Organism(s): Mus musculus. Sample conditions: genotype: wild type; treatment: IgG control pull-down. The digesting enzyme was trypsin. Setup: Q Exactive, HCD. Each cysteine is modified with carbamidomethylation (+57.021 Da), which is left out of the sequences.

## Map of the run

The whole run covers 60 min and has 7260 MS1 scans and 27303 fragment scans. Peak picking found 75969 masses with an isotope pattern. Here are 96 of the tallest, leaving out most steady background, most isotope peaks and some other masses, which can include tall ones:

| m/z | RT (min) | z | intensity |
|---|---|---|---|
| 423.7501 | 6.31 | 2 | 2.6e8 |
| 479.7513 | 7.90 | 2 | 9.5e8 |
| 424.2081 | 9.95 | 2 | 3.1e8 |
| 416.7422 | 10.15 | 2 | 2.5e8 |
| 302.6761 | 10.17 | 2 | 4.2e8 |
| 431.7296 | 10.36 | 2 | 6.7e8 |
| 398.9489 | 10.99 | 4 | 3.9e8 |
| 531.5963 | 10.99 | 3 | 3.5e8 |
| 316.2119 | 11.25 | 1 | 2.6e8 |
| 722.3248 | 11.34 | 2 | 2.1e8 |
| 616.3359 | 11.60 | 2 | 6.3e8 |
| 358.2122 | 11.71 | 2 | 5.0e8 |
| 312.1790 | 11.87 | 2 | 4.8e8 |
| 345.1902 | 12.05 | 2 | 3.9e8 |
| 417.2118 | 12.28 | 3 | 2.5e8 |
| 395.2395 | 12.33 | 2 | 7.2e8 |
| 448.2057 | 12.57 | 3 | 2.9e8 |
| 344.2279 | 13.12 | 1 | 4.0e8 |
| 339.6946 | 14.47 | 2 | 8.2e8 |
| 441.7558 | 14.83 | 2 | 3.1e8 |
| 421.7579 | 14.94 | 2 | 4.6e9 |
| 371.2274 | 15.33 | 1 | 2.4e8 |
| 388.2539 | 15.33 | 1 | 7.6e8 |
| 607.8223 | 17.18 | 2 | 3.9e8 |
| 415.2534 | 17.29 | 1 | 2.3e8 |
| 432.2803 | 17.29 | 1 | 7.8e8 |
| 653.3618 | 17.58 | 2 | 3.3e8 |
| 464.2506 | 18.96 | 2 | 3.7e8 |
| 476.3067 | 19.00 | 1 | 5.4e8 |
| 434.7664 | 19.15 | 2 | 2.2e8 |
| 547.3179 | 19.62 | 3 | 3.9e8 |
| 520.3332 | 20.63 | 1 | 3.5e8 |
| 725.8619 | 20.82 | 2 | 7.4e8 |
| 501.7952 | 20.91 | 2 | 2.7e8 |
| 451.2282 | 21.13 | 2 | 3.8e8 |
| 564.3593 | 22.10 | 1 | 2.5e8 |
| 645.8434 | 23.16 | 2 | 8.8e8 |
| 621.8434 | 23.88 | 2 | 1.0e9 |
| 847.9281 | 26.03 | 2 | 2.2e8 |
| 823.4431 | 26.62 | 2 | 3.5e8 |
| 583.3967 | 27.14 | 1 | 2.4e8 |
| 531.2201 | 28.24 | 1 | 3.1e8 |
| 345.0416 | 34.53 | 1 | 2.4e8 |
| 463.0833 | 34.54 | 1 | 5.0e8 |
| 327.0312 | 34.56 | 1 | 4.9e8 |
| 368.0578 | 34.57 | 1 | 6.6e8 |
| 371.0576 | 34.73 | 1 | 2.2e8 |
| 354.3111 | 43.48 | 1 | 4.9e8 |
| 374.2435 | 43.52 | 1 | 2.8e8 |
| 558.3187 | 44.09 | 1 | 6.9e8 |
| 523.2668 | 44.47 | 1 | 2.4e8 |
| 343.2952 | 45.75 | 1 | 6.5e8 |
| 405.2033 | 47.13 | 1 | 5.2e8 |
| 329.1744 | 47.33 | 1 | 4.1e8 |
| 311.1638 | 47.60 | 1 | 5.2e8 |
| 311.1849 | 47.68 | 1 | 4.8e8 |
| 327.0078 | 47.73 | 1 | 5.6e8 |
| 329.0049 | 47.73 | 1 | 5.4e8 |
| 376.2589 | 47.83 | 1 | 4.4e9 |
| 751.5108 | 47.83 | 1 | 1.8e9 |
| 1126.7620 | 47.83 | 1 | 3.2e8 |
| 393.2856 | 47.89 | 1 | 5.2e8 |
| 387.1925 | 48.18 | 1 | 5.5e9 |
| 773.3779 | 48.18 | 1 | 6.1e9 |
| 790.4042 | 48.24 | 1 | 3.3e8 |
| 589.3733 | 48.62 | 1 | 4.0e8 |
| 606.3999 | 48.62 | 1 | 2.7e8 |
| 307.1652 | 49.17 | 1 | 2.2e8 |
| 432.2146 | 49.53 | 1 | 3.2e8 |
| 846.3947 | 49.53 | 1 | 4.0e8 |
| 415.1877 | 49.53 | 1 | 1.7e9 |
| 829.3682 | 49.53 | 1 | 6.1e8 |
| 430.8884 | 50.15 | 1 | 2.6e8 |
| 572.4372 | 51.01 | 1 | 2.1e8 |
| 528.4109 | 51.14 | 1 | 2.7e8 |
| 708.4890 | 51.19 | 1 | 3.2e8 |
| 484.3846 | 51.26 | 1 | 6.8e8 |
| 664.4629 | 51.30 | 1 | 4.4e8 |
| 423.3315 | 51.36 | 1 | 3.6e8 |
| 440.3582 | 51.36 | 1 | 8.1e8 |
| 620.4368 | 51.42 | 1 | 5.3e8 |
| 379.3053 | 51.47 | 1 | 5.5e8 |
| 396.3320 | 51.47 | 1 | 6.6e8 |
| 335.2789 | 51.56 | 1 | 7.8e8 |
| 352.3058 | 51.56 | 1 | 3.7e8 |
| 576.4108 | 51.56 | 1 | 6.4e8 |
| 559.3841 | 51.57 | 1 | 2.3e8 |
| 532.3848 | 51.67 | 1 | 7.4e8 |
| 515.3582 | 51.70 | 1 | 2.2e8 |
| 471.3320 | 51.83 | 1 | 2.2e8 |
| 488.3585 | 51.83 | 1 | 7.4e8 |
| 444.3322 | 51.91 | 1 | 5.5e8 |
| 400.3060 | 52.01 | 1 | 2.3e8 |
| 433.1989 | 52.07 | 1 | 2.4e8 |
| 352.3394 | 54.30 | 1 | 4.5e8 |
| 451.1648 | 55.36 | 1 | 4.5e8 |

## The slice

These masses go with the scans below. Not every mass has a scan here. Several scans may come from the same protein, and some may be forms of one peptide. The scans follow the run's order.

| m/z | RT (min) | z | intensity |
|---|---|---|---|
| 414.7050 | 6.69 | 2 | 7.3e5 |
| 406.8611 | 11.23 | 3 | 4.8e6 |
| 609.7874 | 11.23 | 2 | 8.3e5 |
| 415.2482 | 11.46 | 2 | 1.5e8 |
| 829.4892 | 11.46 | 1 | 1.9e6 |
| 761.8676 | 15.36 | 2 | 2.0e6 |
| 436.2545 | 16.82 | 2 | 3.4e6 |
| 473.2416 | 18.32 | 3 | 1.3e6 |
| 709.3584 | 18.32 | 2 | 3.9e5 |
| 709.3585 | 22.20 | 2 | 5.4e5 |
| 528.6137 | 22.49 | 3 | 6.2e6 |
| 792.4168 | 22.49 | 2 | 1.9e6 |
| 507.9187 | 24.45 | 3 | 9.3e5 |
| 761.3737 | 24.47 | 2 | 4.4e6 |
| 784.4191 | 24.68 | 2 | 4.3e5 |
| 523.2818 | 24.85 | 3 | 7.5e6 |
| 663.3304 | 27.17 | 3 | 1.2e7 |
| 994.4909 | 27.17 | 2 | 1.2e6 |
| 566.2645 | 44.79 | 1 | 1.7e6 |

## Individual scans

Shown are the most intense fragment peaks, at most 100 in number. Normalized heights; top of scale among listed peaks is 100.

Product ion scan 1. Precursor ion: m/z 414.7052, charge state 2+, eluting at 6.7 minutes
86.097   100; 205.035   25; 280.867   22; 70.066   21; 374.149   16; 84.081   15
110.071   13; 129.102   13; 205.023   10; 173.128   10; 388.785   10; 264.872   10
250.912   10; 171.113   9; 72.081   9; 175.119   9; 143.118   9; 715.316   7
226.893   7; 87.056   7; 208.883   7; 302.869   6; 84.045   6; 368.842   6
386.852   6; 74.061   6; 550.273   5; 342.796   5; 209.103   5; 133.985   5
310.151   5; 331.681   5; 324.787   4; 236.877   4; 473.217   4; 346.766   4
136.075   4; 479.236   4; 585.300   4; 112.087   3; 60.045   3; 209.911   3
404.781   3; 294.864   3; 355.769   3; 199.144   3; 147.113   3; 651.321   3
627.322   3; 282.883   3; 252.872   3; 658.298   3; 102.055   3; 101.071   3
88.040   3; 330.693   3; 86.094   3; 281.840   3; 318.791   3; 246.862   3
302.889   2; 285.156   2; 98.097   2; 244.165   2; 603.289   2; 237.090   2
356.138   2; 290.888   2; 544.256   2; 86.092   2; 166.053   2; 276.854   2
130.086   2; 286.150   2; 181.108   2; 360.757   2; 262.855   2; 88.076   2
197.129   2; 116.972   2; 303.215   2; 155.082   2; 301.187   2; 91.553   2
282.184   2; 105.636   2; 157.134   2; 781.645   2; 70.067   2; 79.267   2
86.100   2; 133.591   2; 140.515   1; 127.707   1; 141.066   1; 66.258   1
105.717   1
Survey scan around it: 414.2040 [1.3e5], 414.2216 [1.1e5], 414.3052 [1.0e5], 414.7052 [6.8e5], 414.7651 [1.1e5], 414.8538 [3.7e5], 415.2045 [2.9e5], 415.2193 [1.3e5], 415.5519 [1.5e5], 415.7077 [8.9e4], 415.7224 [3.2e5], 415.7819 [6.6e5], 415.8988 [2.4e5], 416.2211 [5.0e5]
Identified fragments:
- y1 +M[+15.9949], 166.053
- y2 +A, 237.090
- y3 +H, 374.149
- y4 +V, 473.217
- y5 +A, 544.256
- y6 +N, 658.298
- y7 +G, 715.316
- b2 +LG, 171.113
- b3 +N, 285.156
- y1-CH4SO, 102.055
- y3-CH4SO, 310.151
- y3-H2O, 356.138
- y7-CH4SO, 651.321
- a2, 143.118
- immonium V, 72.081
- immonium L/I, 86.097
- immonium N, 87.056
- immonium H, 110.071
Likeliest peptide: LGNAVHAM[+15.9949] (strong, 95%)
Source protein: Carnitine O-palmitoyltransferase 1, muscle isoform (Cpt1b, Q924X2)

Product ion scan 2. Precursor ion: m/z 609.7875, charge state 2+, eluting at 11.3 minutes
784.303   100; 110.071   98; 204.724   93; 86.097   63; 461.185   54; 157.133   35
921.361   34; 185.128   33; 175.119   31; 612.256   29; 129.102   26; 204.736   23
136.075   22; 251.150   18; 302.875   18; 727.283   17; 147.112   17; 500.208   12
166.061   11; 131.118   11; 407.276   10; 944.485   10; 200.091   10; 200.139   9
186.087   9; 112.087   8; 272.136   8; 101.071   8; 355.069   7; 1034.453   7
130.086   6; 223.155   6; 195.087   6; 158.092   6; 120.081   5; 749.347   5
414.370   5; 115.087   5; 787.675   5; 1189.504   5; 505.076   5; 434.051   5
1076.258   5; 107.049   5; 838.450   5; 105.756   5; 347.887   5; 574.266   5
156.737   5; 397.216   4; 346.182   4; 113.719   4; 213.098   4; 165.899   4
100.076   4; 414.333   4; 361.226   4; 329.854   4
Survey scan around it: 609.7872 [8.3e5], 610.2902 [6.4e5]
Identified fragments:
- y1 +R, 175.119
- y4 +CYN, 612.256
- y5 +N[+0.9840], 727.283
- y6 +G, 784.303
- y7 +H, 921.361
- y7++, 461.185
- y8 +L, 1034.453
- y9++ +L, 574.266
- b2 +AL, 185.128
- y1-NH3, 158.092
- y2-NH3, 272.136
- a2, 157.133
- internal-HG, 195.087
- internal-LH-CO, 223.155
- internal-LH, 251.150
- immonium L/I, 86.097
- immonium H, 110.071
- immonium R-NH3, 112.087
- immonium Y, 136.075
Likeliest peptide: ALLHGN[+0.9840]CYNR (very strong, 98%)
Source protein: Carnitine O-palmitoyltransferase 1, muscle isoform (Cpt1b, Q924X2)

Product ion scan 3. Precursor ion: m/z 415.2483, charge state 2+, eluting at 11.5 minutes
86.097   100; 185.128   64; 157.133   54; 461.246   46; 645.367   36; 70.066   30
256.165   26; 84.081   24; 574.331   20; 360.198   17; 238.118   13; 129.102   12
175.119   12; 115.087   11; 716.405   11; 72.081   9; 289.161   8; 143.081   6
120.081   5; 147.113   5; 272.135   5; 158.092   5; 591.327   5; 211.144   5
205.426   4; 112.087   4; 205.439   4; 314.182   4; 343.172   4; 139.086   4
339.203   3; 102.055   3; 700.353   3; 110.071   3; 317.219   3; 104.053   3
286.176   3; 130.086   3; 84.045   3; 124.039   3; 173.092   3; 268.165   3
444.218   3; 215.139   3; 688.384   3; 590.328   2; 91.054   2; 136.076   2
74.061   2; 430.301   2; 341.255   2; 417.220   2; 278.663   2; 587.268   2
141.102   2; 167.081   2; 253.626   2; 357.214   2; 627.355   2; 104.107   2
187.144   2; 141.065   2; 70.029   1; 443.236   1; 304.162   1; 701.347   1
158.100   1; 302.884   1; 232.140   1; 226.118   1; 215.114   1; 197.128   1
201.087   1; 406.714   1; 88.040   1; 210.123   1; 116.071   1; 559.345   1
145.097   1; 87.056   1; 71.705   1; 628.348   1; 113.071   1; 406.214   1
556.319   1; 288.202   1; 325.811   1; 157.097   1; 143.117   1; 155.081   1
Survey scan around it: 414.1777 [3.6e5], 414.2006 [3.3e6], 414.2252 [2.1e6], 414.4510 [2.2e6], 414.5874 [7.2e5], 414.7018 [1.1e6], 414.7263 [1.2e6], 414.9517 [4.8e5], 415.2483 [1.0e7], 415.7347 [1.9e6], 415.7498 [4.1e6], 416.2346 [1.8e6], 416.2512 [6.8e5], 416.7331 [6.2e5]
Identified fragments:
- y1 +R, 175.119
- y2 +G, 232.140
- y3 +G, 289.161
- y4 +A, 360.198
- y5 +T, 461.246
- y6 +L, 574.331
- y7 +A, 645.367
- y8 +A, 716.405
- b2 +LA, 185.128
- b3 +A, 256.165
- y1-NH3, 158.092
- y2-NH3, 215.114
- y3-NH3, 272.135
- y4-NH3, 343.172
- y5-H2O, 443.236
- y5-NH3, 444.218
- y6-H2O, 556.319
- y6-H2O++, 278.663
- y7-H2O, 627.355
- y7-H2O++, 314.182
- a2, 157.133
- internal-AA-CO, 115.087
- internal-AA, 143.081
- internal-TA-CO, 145.097
- internal-TA-H2O, 155.081
- internal-TA, 173.092
- internal-LT-CO, 187.144
- internal-LT-H2O, 197.128
- internal-LT, 215.139
- internal-ALT-H2O, 268.165
- internal-ALT, 286.176
- internal-AALT, 357.214
- immonium T, 74.061
- immonium L/I, 86.097
- immonium R-NH3, 112.087
Likeliest peptide: LAALTAGGR (very strong, 99%)
Source protein: Carnitine O-palmitoyltransferase 1, muscle isoform (Cpt1b, Q924X2)

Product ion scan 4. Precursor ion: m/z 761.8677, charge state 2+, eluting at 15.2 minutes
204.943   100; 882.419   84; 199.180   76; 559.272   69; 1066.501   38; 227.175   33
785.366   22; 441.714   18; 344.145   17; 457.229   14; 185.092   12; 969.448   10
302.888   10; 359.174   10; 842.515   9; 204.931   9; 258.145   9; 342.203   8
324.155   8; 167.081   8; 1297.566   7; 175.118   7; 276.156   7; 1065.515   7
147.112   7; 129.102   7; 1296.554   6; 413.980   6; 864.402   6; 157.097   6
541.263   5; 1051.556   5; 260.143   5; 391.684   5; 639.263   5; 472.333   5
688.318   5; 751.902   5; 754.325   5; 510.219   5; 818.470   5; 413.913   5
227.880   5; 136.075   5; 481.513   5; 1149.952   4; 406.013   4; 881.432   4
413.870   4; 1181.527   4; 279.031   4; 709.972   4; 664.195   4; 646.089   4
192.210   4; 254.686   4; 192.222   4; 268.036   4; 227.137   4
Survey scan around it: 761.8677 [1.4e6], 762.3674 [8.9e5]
Identified fragments:
- y1 +K, 147.112
- y2 +E, 276.156
- y5 +PGE, 559.272
- y6 +Q[+0.9840], 688.318
- y7 +P, 785.366
- y8 +P, 882.419
- y8++, 441.714
- y9 +S, 969.448
- y10 +P, 1066.501
- y11 +D, 1181.527
- y12 +D, 1296.554
- b2 +IL, 227.175
- b3 +D, 342.203
- b4 +D, 457.229
- y1-H2O, 129.102
- y2-H2O, 258.145
- y5-H2O, 541.263
- y8-H2O, 864.402
- a2, 199.180
- internal-PS-CO, 157.097
- internal-PS-H2O, 167.081
- internal-PS, 185.092
- internal-PPQ[+0.9840], 324.155
- internal-LDD, 344.145
- internal-PQ[+0.9840]PGE, 510.219
- internal-PQ[+0.9840]PGEE, 639.263
- y12 iso1, 1297.566
Likeliest peptide: ILDDPSPPQ[+0.9840]PGEEK (very strong, 99%)
Source protein: Carnitine O-palmitoyltransferase 1, muscle isoform (Cpt1b, Q924X2)

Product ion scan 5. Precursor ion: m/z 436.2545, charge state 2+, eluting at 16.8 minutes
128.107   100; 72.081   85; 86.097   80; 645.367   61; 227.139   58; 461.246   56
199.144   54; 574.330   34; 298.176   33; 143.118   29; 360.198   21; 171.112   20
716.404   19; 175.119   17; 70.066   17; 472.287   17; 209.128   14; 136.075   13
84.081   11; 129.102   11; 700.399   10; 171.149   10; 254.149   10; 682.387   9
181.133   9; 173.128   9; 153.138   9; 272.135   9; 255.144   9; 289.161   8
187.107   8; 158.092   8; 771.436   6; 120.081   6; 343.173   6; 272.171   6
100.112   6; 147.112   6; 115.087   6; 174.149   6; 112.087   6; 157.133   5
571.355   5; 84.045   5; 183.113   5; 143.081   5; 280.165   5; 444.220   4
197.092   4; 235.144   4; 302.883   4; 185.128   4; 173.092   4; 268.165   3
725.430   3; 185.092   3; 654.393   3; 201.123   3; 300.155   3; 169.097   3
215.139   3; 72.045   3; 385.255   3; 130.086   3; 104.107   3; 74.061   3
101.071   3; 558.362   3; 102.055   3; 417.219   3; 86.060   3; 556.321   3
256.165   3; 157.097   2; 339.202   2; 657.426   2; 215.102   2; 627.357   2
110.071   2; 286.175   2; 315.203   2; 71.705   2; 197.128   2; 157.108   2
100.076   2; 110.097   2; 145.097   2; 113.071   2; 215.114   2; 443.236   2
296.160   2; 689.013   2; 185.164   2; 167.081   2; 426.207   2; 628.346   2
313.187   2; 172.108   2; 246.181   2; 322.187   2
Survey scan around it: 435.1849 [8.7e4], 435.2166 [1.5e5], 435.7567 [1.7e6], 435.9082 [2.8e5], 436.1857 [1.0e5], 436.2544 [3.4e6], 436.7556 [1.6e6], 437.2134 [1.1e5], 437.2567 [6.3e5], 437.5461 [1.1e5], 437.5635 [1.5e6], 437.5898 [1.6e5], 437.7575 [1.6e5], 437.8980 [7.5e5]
Against scan 3, this peptide measures about 42.01 Da heavier. Recurring here: scan 3's y1, y3, y4, y5, y6, y7 and y8. Shifted by that mass: that scan's b2 to 227.139, b3 to 298.176.
Identified fragments:
- y1 +R, 175.119
- y3 +GG, 289.161
- y4 +A, 360.198
- y5 +T, 461.246
- y6 +L, 574.330
- y7 +A, 645.367
- y8 +A, 716.404
- b2 +[+42.0106]-LA, 227.139
- b3 +A, 298.176
- y1-H2O, 157.108
- y1-NH3, 158.092
- y2-NH3, 215.114
- y3-NH3, 272.135
- y4-NH3, 343.173
- y5-H2O, 443.236
- y5-NH3, 444.220
- y6-H2O, 556.321
- y7-H2O, 627.357
- y7-NH3, 628.346
- b2-H2O, 209.128
- b3-H2O, 280.165
- a1, 128.107
- a2, 199.144
- internal-AA-CO, 115.087
- internal-AA, 143.081
- internal-TA-CO, 145.097
- internal-AL-CO, 157.133
- internal-TA, 173.092
- internal-AL, 185.128
- internal-LT-H2O, 197.128
- internal-LT, 215.139
- internal-AAL, 256.165
- internal-ALT-H2O, 268.165
- internal-ALT, 286.175
- immonium T, 74.061
- immonium L/I, 86.097
- immonium R-NH3, 112.087
Likeliest peptide: [+42.0106]-LAALTAGGR (moderate, 80%)
Source protein: Carnitine O-palmitoyltransferase 1, muscle isoform (Cpt1b, Q924X2), if the peptide is right

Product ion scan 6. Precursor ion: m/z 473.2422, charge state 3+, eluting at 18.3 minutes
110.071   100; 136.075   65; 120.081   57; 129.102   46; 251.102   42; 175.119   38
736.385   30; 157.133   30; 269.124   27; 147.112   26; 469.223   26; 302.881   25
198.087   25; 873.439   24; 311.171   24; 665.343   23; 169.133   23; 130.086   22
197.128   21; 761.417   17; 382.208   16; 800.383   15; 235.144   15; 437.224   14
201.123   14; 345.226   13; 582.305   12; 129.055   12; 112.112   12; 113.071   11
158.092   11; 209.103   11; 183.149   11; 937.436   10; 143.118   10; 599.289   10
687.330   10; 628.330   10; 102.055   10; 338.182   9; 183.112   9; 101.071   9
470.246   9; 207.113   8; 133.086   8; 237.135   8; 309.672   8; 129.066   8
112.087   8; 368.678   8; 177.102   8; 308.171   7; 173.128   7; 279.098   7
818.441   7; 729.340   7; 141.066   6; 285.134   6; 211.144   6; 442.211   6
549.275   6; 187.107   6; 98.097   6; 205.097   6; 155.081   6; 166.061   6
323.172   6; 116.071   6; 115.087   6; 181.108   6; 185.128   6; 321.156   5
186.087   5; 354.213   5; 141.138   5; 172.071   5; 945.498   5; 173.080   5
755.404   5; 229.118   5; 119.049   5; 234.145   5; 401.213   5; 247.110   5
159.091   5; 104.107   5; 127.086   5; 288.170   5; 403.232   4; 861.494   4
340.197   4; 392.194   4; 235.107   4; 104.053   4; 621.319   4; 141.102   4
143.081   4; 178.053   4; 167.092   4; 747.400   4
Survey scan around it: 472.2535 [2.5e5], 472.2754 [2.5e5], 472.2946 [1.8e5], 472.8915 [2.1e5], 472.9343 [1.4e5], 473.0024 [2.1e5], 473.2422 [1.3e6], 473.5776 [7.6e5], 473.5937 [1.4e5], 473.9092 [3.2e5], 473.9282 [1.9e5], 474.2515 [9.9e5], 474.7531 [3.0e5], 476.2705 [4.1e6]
Identified fragments:
- y1 +R, 175.119
- y2 +Y, 338.182
- y3 +M, 469.223
- y4 +I, 582.305
- y5 +M[+15.9949], 729.340
- y6 +A, 800.383
- y7 +H, 937.436
- b2 +[+26.0157]-LG, 197.128
- b3 +N, 311.171
- b4 +A, 382.208
- b6++ +VH, 309.672
- y1-NH3, 158.092
- y2-NH3, 321.156
- y5-CH4SO, 665.343
- y6-CH4SO, 736.385
- y7-CH4SO, 873.439
- a1, 112.112
- a2, 169.133
- a4, 354.213
- internal-AVH, 308.171
- immonium M, 104.053
- immonium H, 110.071
- immonium R-NH3, 112.087
- immonium Y, 136.075
Likeliest peptide: [+26.0157]-LGNAVHAM[+15.9949]IMYR (strong, 90%)
Source protein: Carnitine O-palmitoyltransferase 1, muscle isoform (Cpt1b, Q924X2)

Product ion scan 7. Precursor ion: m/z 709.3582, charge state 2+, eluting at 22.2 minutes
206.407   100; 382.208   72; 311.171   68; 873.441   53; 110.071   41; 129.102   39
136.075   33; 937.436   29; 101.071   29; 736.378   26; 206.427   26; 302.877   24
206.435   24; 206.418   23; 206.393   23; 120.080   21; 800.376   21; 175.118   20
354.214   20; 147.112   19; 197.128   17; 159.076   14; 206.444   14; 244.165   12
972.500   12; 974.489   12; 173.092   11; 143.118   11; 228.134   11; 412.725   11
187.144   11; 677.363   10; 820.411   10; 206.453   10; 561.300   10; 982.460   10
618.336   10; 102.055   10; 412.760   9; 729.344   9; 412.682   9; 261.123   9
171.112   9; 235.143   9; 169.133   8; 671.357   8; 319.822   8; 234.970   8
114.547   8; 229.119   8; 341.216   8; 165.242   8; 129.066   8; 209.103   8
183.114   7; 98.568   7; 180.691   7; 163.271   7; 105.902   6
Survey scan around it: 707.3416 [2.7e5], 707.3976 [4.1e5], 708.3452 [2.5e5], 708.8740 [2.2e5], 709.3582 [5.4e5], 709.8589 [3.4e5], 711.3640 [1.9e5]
Same neutral mass as scan 6, at another charge, but 4 min later. A modification may sit on another residue here, which would move the fragments between the two sites. Recurring here: that scan's b2, b3, b4, y1, y5, y6 and y7.
Identified fragments:
- y1 +R, 175.118
- y5, 729.344
- y6 +A, 800.376
- y7 +H, 937.436
- b2 +[+26.0157]-LG, 197.128
- b3 +N, 311.171
- b4 +A, 382.208
- b6 +VH, 618.336
- b8 +AM, 820.411
- y6-CH4SO, 736.378
- y7-CH4SO, 873.441
- y8-CH4SO, 972.500
- b7-H2O, 671.357
- a2, 169.133
- a4, 354.214
- immonium H, 110.071
- immonium Y, 136.075
Likeliest peptide: [+26.0157]-LGNAVHAMIM[+15.9949]YR (moderate, 80%) or [+26.0157]-LGNAVHAM[+15.9949]IMYR (very weak, 10%)
Source protein: Carnitine O-palmitoyltransferase 1, muscle isoform (Cpt1b, Q924X2)

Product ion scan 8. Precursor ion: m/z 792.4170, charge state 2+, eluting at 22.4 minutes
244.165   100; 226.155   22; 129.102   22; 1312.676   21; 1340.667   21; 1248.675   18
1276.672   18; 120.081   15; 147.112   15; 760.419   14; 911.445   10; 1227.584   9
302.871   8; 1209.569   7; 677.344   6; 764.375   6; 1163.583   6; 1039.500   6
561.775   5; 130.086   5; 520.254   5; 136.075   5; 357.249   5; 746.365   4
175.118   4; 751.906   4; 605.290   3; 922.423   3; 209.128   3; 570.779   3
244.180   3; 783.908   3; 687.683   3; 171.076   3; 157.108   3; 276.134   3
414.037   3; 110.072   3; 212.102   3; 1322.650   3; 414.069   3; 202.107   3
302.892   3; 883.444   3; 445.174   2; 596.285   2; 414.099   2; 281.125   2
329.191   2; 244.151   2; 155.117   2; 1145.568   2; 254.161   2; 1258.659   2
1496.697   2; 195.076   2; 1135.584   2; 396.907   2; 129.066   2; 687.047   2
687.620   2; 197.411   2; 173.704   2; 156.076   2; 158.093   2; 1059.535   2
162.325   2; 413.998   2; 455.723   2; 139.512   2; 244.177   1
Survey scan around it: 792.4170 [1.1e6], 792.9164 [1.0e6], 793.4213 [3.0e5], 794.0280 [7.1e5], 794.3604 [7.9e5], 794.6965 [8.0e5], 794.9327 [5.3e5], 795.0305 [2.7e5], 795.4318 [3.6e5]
Identified fragments:
- y1 +K, 147.112
- y2 +P, 244.165
- y3 +L, 357.249
- b2 +RP, 254.161
- b5 +M[+15.9949]LY, 677.344
- b6 +S, 764.375
- b7 +F, 911.445
- b8 +Q, 1039.500
- b8++, 520.254
- b9++ +T, 570.779
- b10 +S, 1227.584
- b11 +L, 1340.667
- y1-H2O, 129.102
- y1-NH3, 130.086
- y2-H2O, 226.155
- b6-H2O, 746.365
- b9-H2O++, 561.775
- b10-CH4SO, 1163.583
- b10-H2O, 1209.569
- b10-H2O++, 605.290
- b11-CH4SO, 1276.672
- b11-H2O, 1322.650
- a7, 883.444
- a11, 1312.676
- parent-CH4SO++, 760.419
- parent-NH3++, 783.908
- internal-FQ, 276.134
- immonium F, 120.081
- immonium Y, 136.075
Likeliest peptide: RPM[+15.9949]LYSFQTSLPK (very strong, 99%)
Source protein: Carnitine O-palmitoyltransferase 1, muscle isoform (Cpt1b, Q924X2)

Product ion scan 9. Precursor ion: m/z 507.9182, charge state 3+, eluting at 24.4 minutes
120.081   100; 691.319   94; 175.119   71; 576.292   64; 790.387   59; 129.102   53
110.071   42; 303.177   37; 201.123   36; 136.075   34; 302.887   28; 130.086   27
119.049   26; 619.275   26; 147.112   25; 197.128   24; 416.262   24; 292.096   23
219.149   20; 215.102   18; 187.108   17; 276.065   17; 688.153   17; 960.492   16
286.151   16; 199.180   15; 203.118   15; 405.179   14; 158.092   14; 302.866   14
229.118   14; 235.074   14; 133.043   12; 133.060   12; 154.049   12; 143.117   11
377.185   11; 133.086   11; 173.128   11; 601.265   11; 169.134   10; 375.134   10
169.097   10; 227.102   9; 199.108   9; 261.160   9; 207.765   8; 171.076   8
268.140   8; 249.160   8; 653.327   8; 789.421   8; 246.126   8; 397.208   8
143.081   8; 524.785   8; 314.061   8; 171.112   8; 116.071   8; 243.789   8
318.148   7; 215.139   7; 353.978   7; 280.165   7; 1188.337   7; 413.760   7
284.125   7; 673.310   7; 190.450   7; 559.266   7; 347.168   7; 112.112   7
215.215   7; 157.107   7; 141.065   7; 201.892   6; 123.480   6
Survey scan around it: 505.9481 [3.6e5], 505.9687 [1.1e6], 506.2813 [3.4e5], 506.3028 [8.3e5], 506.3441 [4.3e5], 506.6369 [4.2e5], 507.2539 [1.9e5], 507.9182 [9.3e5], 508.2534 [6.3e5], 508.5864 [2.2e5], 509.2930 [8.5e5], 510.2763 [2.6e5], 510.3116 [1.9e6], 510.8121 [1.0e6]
Identified fragments:
- y1 +R, 175.119
- y2 +Q, 303.177
- y3 +I, 416.262
- y4 +C, 576.292
- y5 +D, 691.319
- y6 +V, 790.387
- y8 +GL, 960.492
- b2 +VD, 215.102
- b6, 619.275
- y1-H2O, 157.107
- y1-NH3, 158.092
- y2-NH3, 286.151
- y4-NH3, 559.266
- y5-H2O, 673.310
- b4-H2O, 397.208
- b6-H2O, 601.265
- a2, 187.108
- internal-SM[+15.9949]G, 292.096
- internal-M[+15.9949]GL, 318.148
- internal-VDC, 375.134
- internal-ISM[+15.9949]G, 405.179
- immonium C(cam), 133.043
Likeliest peptide: VDISM[+15.9949]GLVDCIQR (very strong, 99%)
Source protein: Carnitine O-palmitoyltransferase 1, muscle isoform (Cpt1b, Q924X2)

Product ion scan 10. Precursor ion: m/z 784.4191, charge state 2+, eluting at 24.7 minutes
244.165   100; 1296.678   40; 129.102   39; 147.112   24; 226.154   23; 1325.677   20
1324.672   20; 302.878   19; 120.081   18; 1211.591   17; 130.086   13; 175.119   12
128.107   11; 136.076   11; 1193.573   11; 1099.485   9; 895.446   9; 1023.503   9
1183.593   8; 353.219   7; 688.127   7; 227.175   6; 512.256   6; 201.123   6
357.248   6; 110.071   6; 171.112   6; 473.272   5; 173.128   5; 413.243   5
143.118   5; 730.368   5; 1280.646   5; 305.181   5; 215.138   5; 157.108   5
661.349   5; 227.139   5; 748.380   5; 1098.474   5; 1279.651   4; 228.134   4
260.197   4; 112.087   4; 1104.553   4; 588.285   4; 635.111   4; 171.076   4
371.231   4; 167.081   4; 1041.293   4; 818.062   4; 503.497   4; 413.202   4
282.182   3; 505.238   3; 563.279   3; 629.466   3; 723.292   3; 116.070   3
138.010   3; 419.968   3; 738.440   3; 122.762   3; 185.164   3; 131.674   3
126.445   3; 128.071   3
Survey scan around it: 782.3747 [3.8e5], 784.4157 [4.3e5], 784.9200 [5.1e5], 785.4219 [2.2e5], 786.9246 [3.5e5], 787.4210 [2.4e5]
Compared with scan 8, the neutral mass is about 16.00 Da lighter. Recurring here: that scan's y1, y2 and y3. Shifted by that mass, divided by the ion's charge: that scan's b5 to 661.349, b6 to 748.380, b7 to 895.446, b8 to 1023.503, b8++ to 512.256.
Identified fragments:
- y1 +K, 147.112
- y2 +P, 244.165
- y3 +L, 357.248
- b5, 661.349
- b6 +S, 748.380
- b7 +F, 895.446
- b8 +Q, 1023.503
- b8++, 512.256
- b10 +TS, 1211.591
- b11 +L, 1324.672
- y1-H2O, 129.102
- y1-NH3, 130.086
- y2-H2O, 226.154
- y2-NH3, 227.139
- y11-H2O, 1296.678
- b6-H2O, 730.368
- b10-H2O, 1193.573
- a10, 1183.593
- internal-SL-CO, 173.128
- internal-SL, 201.123
- immonium R-NH3, 112.087
- immonium F, 120.081
- immonium Y, 136.076
- b11 iso1, 1325.677
Likeliest peptide: RPMLYSFQTSLPK (very strong, 99%)
Source protein: Carnitine O-palmitoyltransferase 1, muscle isoform (Cpt1b, Q924X2)

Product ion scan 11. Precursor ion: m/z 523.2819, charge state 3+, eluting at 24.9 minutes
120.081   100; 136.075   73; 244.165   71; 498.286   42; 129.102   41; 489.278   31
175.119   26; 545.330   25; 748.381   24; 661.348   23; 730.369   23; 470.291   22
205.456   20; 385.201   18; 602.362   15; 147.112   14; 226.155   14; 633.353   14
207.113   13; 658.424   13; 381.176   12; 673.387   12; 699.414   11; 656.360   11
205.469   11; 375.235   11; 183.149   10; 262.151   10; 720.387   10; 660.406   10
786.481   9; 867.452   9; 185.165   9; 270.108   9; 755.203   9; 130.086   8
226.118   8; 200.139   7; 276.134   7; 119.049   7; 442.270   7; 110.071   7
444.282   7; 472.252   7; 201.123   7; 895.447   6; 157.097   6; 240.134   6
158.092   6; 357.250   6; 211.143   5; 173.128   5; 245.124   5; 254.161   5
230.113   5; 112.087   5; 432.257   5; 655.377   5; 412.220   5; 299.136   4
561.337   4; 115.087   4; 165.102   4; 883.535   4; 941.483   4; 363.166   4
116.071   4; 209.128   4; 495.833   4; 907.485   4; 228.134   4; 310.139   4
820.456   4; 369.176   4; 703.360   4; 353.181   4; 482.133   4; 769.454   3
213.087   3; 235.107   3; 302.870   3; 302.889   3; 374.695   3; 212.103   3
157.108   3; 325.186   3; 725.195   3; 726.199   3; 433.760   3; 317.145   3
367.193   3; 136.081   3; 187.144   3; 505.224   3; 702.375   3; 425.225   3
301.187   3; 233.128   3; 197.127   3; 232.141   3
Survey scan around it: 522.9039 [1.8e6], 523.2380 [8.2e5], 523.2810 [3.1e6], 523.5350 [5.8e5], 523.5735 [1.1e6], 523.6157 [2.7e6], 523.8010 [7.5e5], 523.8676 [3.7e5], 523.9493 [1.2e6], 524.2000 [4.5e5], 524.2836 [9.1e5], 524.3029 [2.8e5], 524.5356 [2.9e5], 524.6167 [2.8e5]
Same neutral mass as scan 10, at another charge and at about the same time. Recurring here: scan 10's b5, b6, b7, y1, y2 and y3.
Identified fragments:
- y1 +K, 147.112
- y2 +P, 244.165
- y3 +L, 357.250
- y4 +S, 444.282
- y5 +T, 545.330
- y6 +Q, 673.387
- y7 +F, 820.456
- y8 +S, 907.485
- b2 +RP, 254.161
- b3 +M, 385.201
- b4 +L, 498.286
- b5 +Y, 661.348
- b6 +S, 748.381
- b6++, 374.695
- b7 +F, 895.447
- y1-H2O, 129.102
- y1-NH3, 130.086
- y2-H2O, 226.155
- y6-H2O, 655.377
- y6-NH3, 656.360
- b3-H2O, 367.193
- b6-H2O, 730.369
- a4, 470.291
- a5, 633.353
- a6, 720.387
- a7, 867.452
- internal-SL-CO, 173.128
- internal-LP-CO, 183.149
- internal-SL, 201.123
- internal-SF-CO, 207.113
- internal-LP, 211.143
- internal-QT-H2O, 212.103
- internal-QT, 230.113
- internal-SF, 235.107
- internal-FQ, 276.134
- internal-QTS-H2O, 299.136
- internal-QTS, 317.145
- internal-SFQ, 363.166
- immonium R-NH3, 112.087
- immonium F, 120.081
- immonium Y, 136.075
Likeliest peptide: RPMLYSFQTSLPK (very strong, 99%)
Source protein: Carnitine O-palmitoyltransferase 1, muscle isoform (Cpt1b, Q924X2)

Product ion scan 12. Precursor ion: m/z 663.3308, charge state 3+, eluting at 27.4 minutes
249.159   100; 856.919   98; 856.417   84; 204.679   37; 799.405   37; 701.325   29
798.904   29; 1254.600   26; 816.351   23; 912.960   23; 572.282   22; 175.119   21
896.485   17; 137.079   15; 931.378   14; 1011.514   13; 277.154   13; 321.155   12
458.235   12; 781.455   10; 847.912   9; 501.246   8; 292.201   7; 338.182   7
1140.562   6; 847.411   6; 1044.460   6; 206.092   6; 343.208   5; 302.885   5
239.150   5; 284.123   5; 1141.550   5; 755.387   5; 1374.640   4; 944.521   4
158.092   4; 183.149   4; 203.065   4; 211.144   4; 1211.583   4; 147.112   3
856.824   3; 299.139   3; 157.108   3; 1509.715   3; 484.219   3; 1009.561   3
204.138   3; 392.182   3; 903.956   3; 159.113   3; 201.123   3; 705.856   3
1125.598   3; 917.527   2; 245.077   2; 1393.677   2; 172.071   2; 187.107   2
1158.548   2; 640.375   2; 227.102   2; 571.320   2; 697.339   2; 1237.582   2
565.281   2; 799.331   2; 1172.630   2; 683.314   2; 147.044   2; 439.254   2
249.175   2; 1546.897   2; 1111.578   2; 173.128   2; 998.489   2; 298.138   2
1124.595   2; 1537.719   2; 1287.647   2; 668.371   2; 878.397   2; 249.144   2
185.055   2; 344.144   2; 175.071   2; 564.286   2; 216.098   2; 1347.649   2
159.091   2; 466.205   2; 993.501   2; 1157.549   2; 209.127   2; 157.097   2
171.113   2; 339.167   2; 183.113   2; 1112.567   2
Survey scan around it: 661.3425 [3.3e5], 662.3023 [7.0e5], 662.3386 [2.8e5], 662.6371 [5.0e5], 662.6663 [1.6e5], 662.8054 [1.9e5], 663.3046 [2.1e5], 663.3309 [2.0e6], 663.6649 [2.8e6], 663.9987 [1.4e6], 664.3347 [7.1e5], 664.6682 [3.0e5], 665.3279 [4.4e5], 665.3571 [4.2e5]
Identified fragments:
- y1 +R, 175.119
- y2 +Y, 338.182
- y3 +Y, 501.246
- y4 +A, 572.282
- y5 +E, 701.325
- y6 +D, 816.351
- y7 +D, 931.378
- y8 +L, 1044.460
- y9 +L, 1157.549
- y10 +P, 1254.600
- y11++ +R, 705.856
- y12++ +V, 755.387
- y13++ +S, 798.904
- y14++ +D, 856.417
- y15++ +L, 912.960
- b2 +YL, 277.154
- b3 +D, 392.182
- b8, 944.521
- b10 +LD, 1172.630
- b11 +D, 1287.647
- y1-H2O, 157.108
- y1-NH3, 158.092
- y2-NH3, 321.155
- y3-NH3, 484.219
- y5-H2O, 683.314
- y6-NH3, 799.331
- y10-NH3, 1237.582
- y11-NH3, 1393.677
- y11-NH3++, 697.339
- y14-H2O++, 847.411
- y14-NH3++, 847.912
- y15-H2O++, 903.956
- a2, 249.159
- internal-SV-CO, 159.113
- internal-DS-CO, 175.071
- internal-PL-CO, 183.149
- internal-DS-H2O, 185.055
- internal-SV, 187.107
- internal-DS, 203.065
- internal-PL, 211.144
- internal-DE, 245.077
- internal-SVR, 343.208
- internal-LDD, 344.144
- internal-PLLD, 439.254
- internal-DSVR, 458.235
- y13++ iso1, 799.405
- y14++ iso1, 856.919
- y9 iso1, 1158.548
Likeliest peptide: YLDSVRPLLDDEAYYR (very strong, 99%)
Source protein: Carnitine O-palmitoyltransferase 1, muscle isoform (Cpt1b, Q924X2)

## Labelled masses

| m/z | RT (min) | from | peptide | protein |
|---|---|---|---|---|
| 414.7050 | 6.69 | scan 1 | LGNAVHAM[+15.9949] | Cpt1b |
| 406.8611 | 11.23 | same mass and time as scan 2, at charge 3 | ALLHGN[+0.9840]CYNR | Cpt1b |
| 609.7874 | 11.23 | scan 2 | ALLHGN[+0.9840]CYNR | Cpt1b |
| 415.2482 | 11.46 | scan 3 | LAALTAGGR | Cpt1b |
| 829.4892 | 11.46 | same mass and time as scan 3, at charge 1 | LAALTAGGR | Cpt1b |
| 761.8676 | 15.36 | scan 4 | ILDDPSPPQ[+0.9840]PGEEK | Cpt1b |
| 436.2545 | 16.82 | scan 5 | [+42.0106]-LAALTAGGR (uncertain) | Cpt1b, if the peptide is right |
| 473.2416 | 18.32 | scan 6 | [+26.0157]-LGNAVHAM[+15.9949]IMYR | Cpt1b |
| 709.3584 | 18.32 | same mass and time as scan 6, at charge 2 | [+26.0157]-LGNAVHAM[+15.9949]IMYR | Cpt1b |
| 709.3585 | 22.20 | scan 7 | [+26.0157]-LGNAVHAMIM[+15.9949]YR (site uncertain) | Cpt1b |
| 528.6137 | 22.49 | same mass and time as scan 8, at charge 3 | RPM[+15.9949]LYSFQTSLPK | Cpt1b |
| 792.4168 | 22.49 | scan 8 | RPM[+15.9949]LYSFQTSLPK | Cpt1b |
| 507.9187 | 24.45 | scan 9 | VDISM[+15.9949]GLVDCIQR | Cpt1b |
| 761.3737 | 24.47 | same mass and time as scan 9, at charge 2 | VDISM[+15.9949]GLVDCIQR | Cpt1b |
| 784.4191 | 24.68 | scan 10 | RPMLYSFQTSLPK | Cpt1b |
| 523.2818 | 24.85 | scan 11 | RPMLYSFQTSLPK | Cpt1b |
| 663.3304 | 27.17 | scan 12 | YLDSVRPLLDDEAYYR | Cpt1b |
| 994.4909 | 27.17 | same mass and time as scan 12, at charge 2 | YLDSVRPLLDDEAYYR | Cpt1b |
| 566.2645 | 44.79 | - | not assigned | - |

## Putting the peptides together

- Scans 1, 2, 3, 4, 6, 7, 8, 9, 10, 11 and 12: 8 peptides of Carnitine O-palmitoyltransferase 1, muscle isoform (Cpt1b, Q924X2). These scans cover residues 77-89, 163-175, 188-203, 274-285, 367-389 and 442-451 of its 772 residues. Scan 5 may belong here too.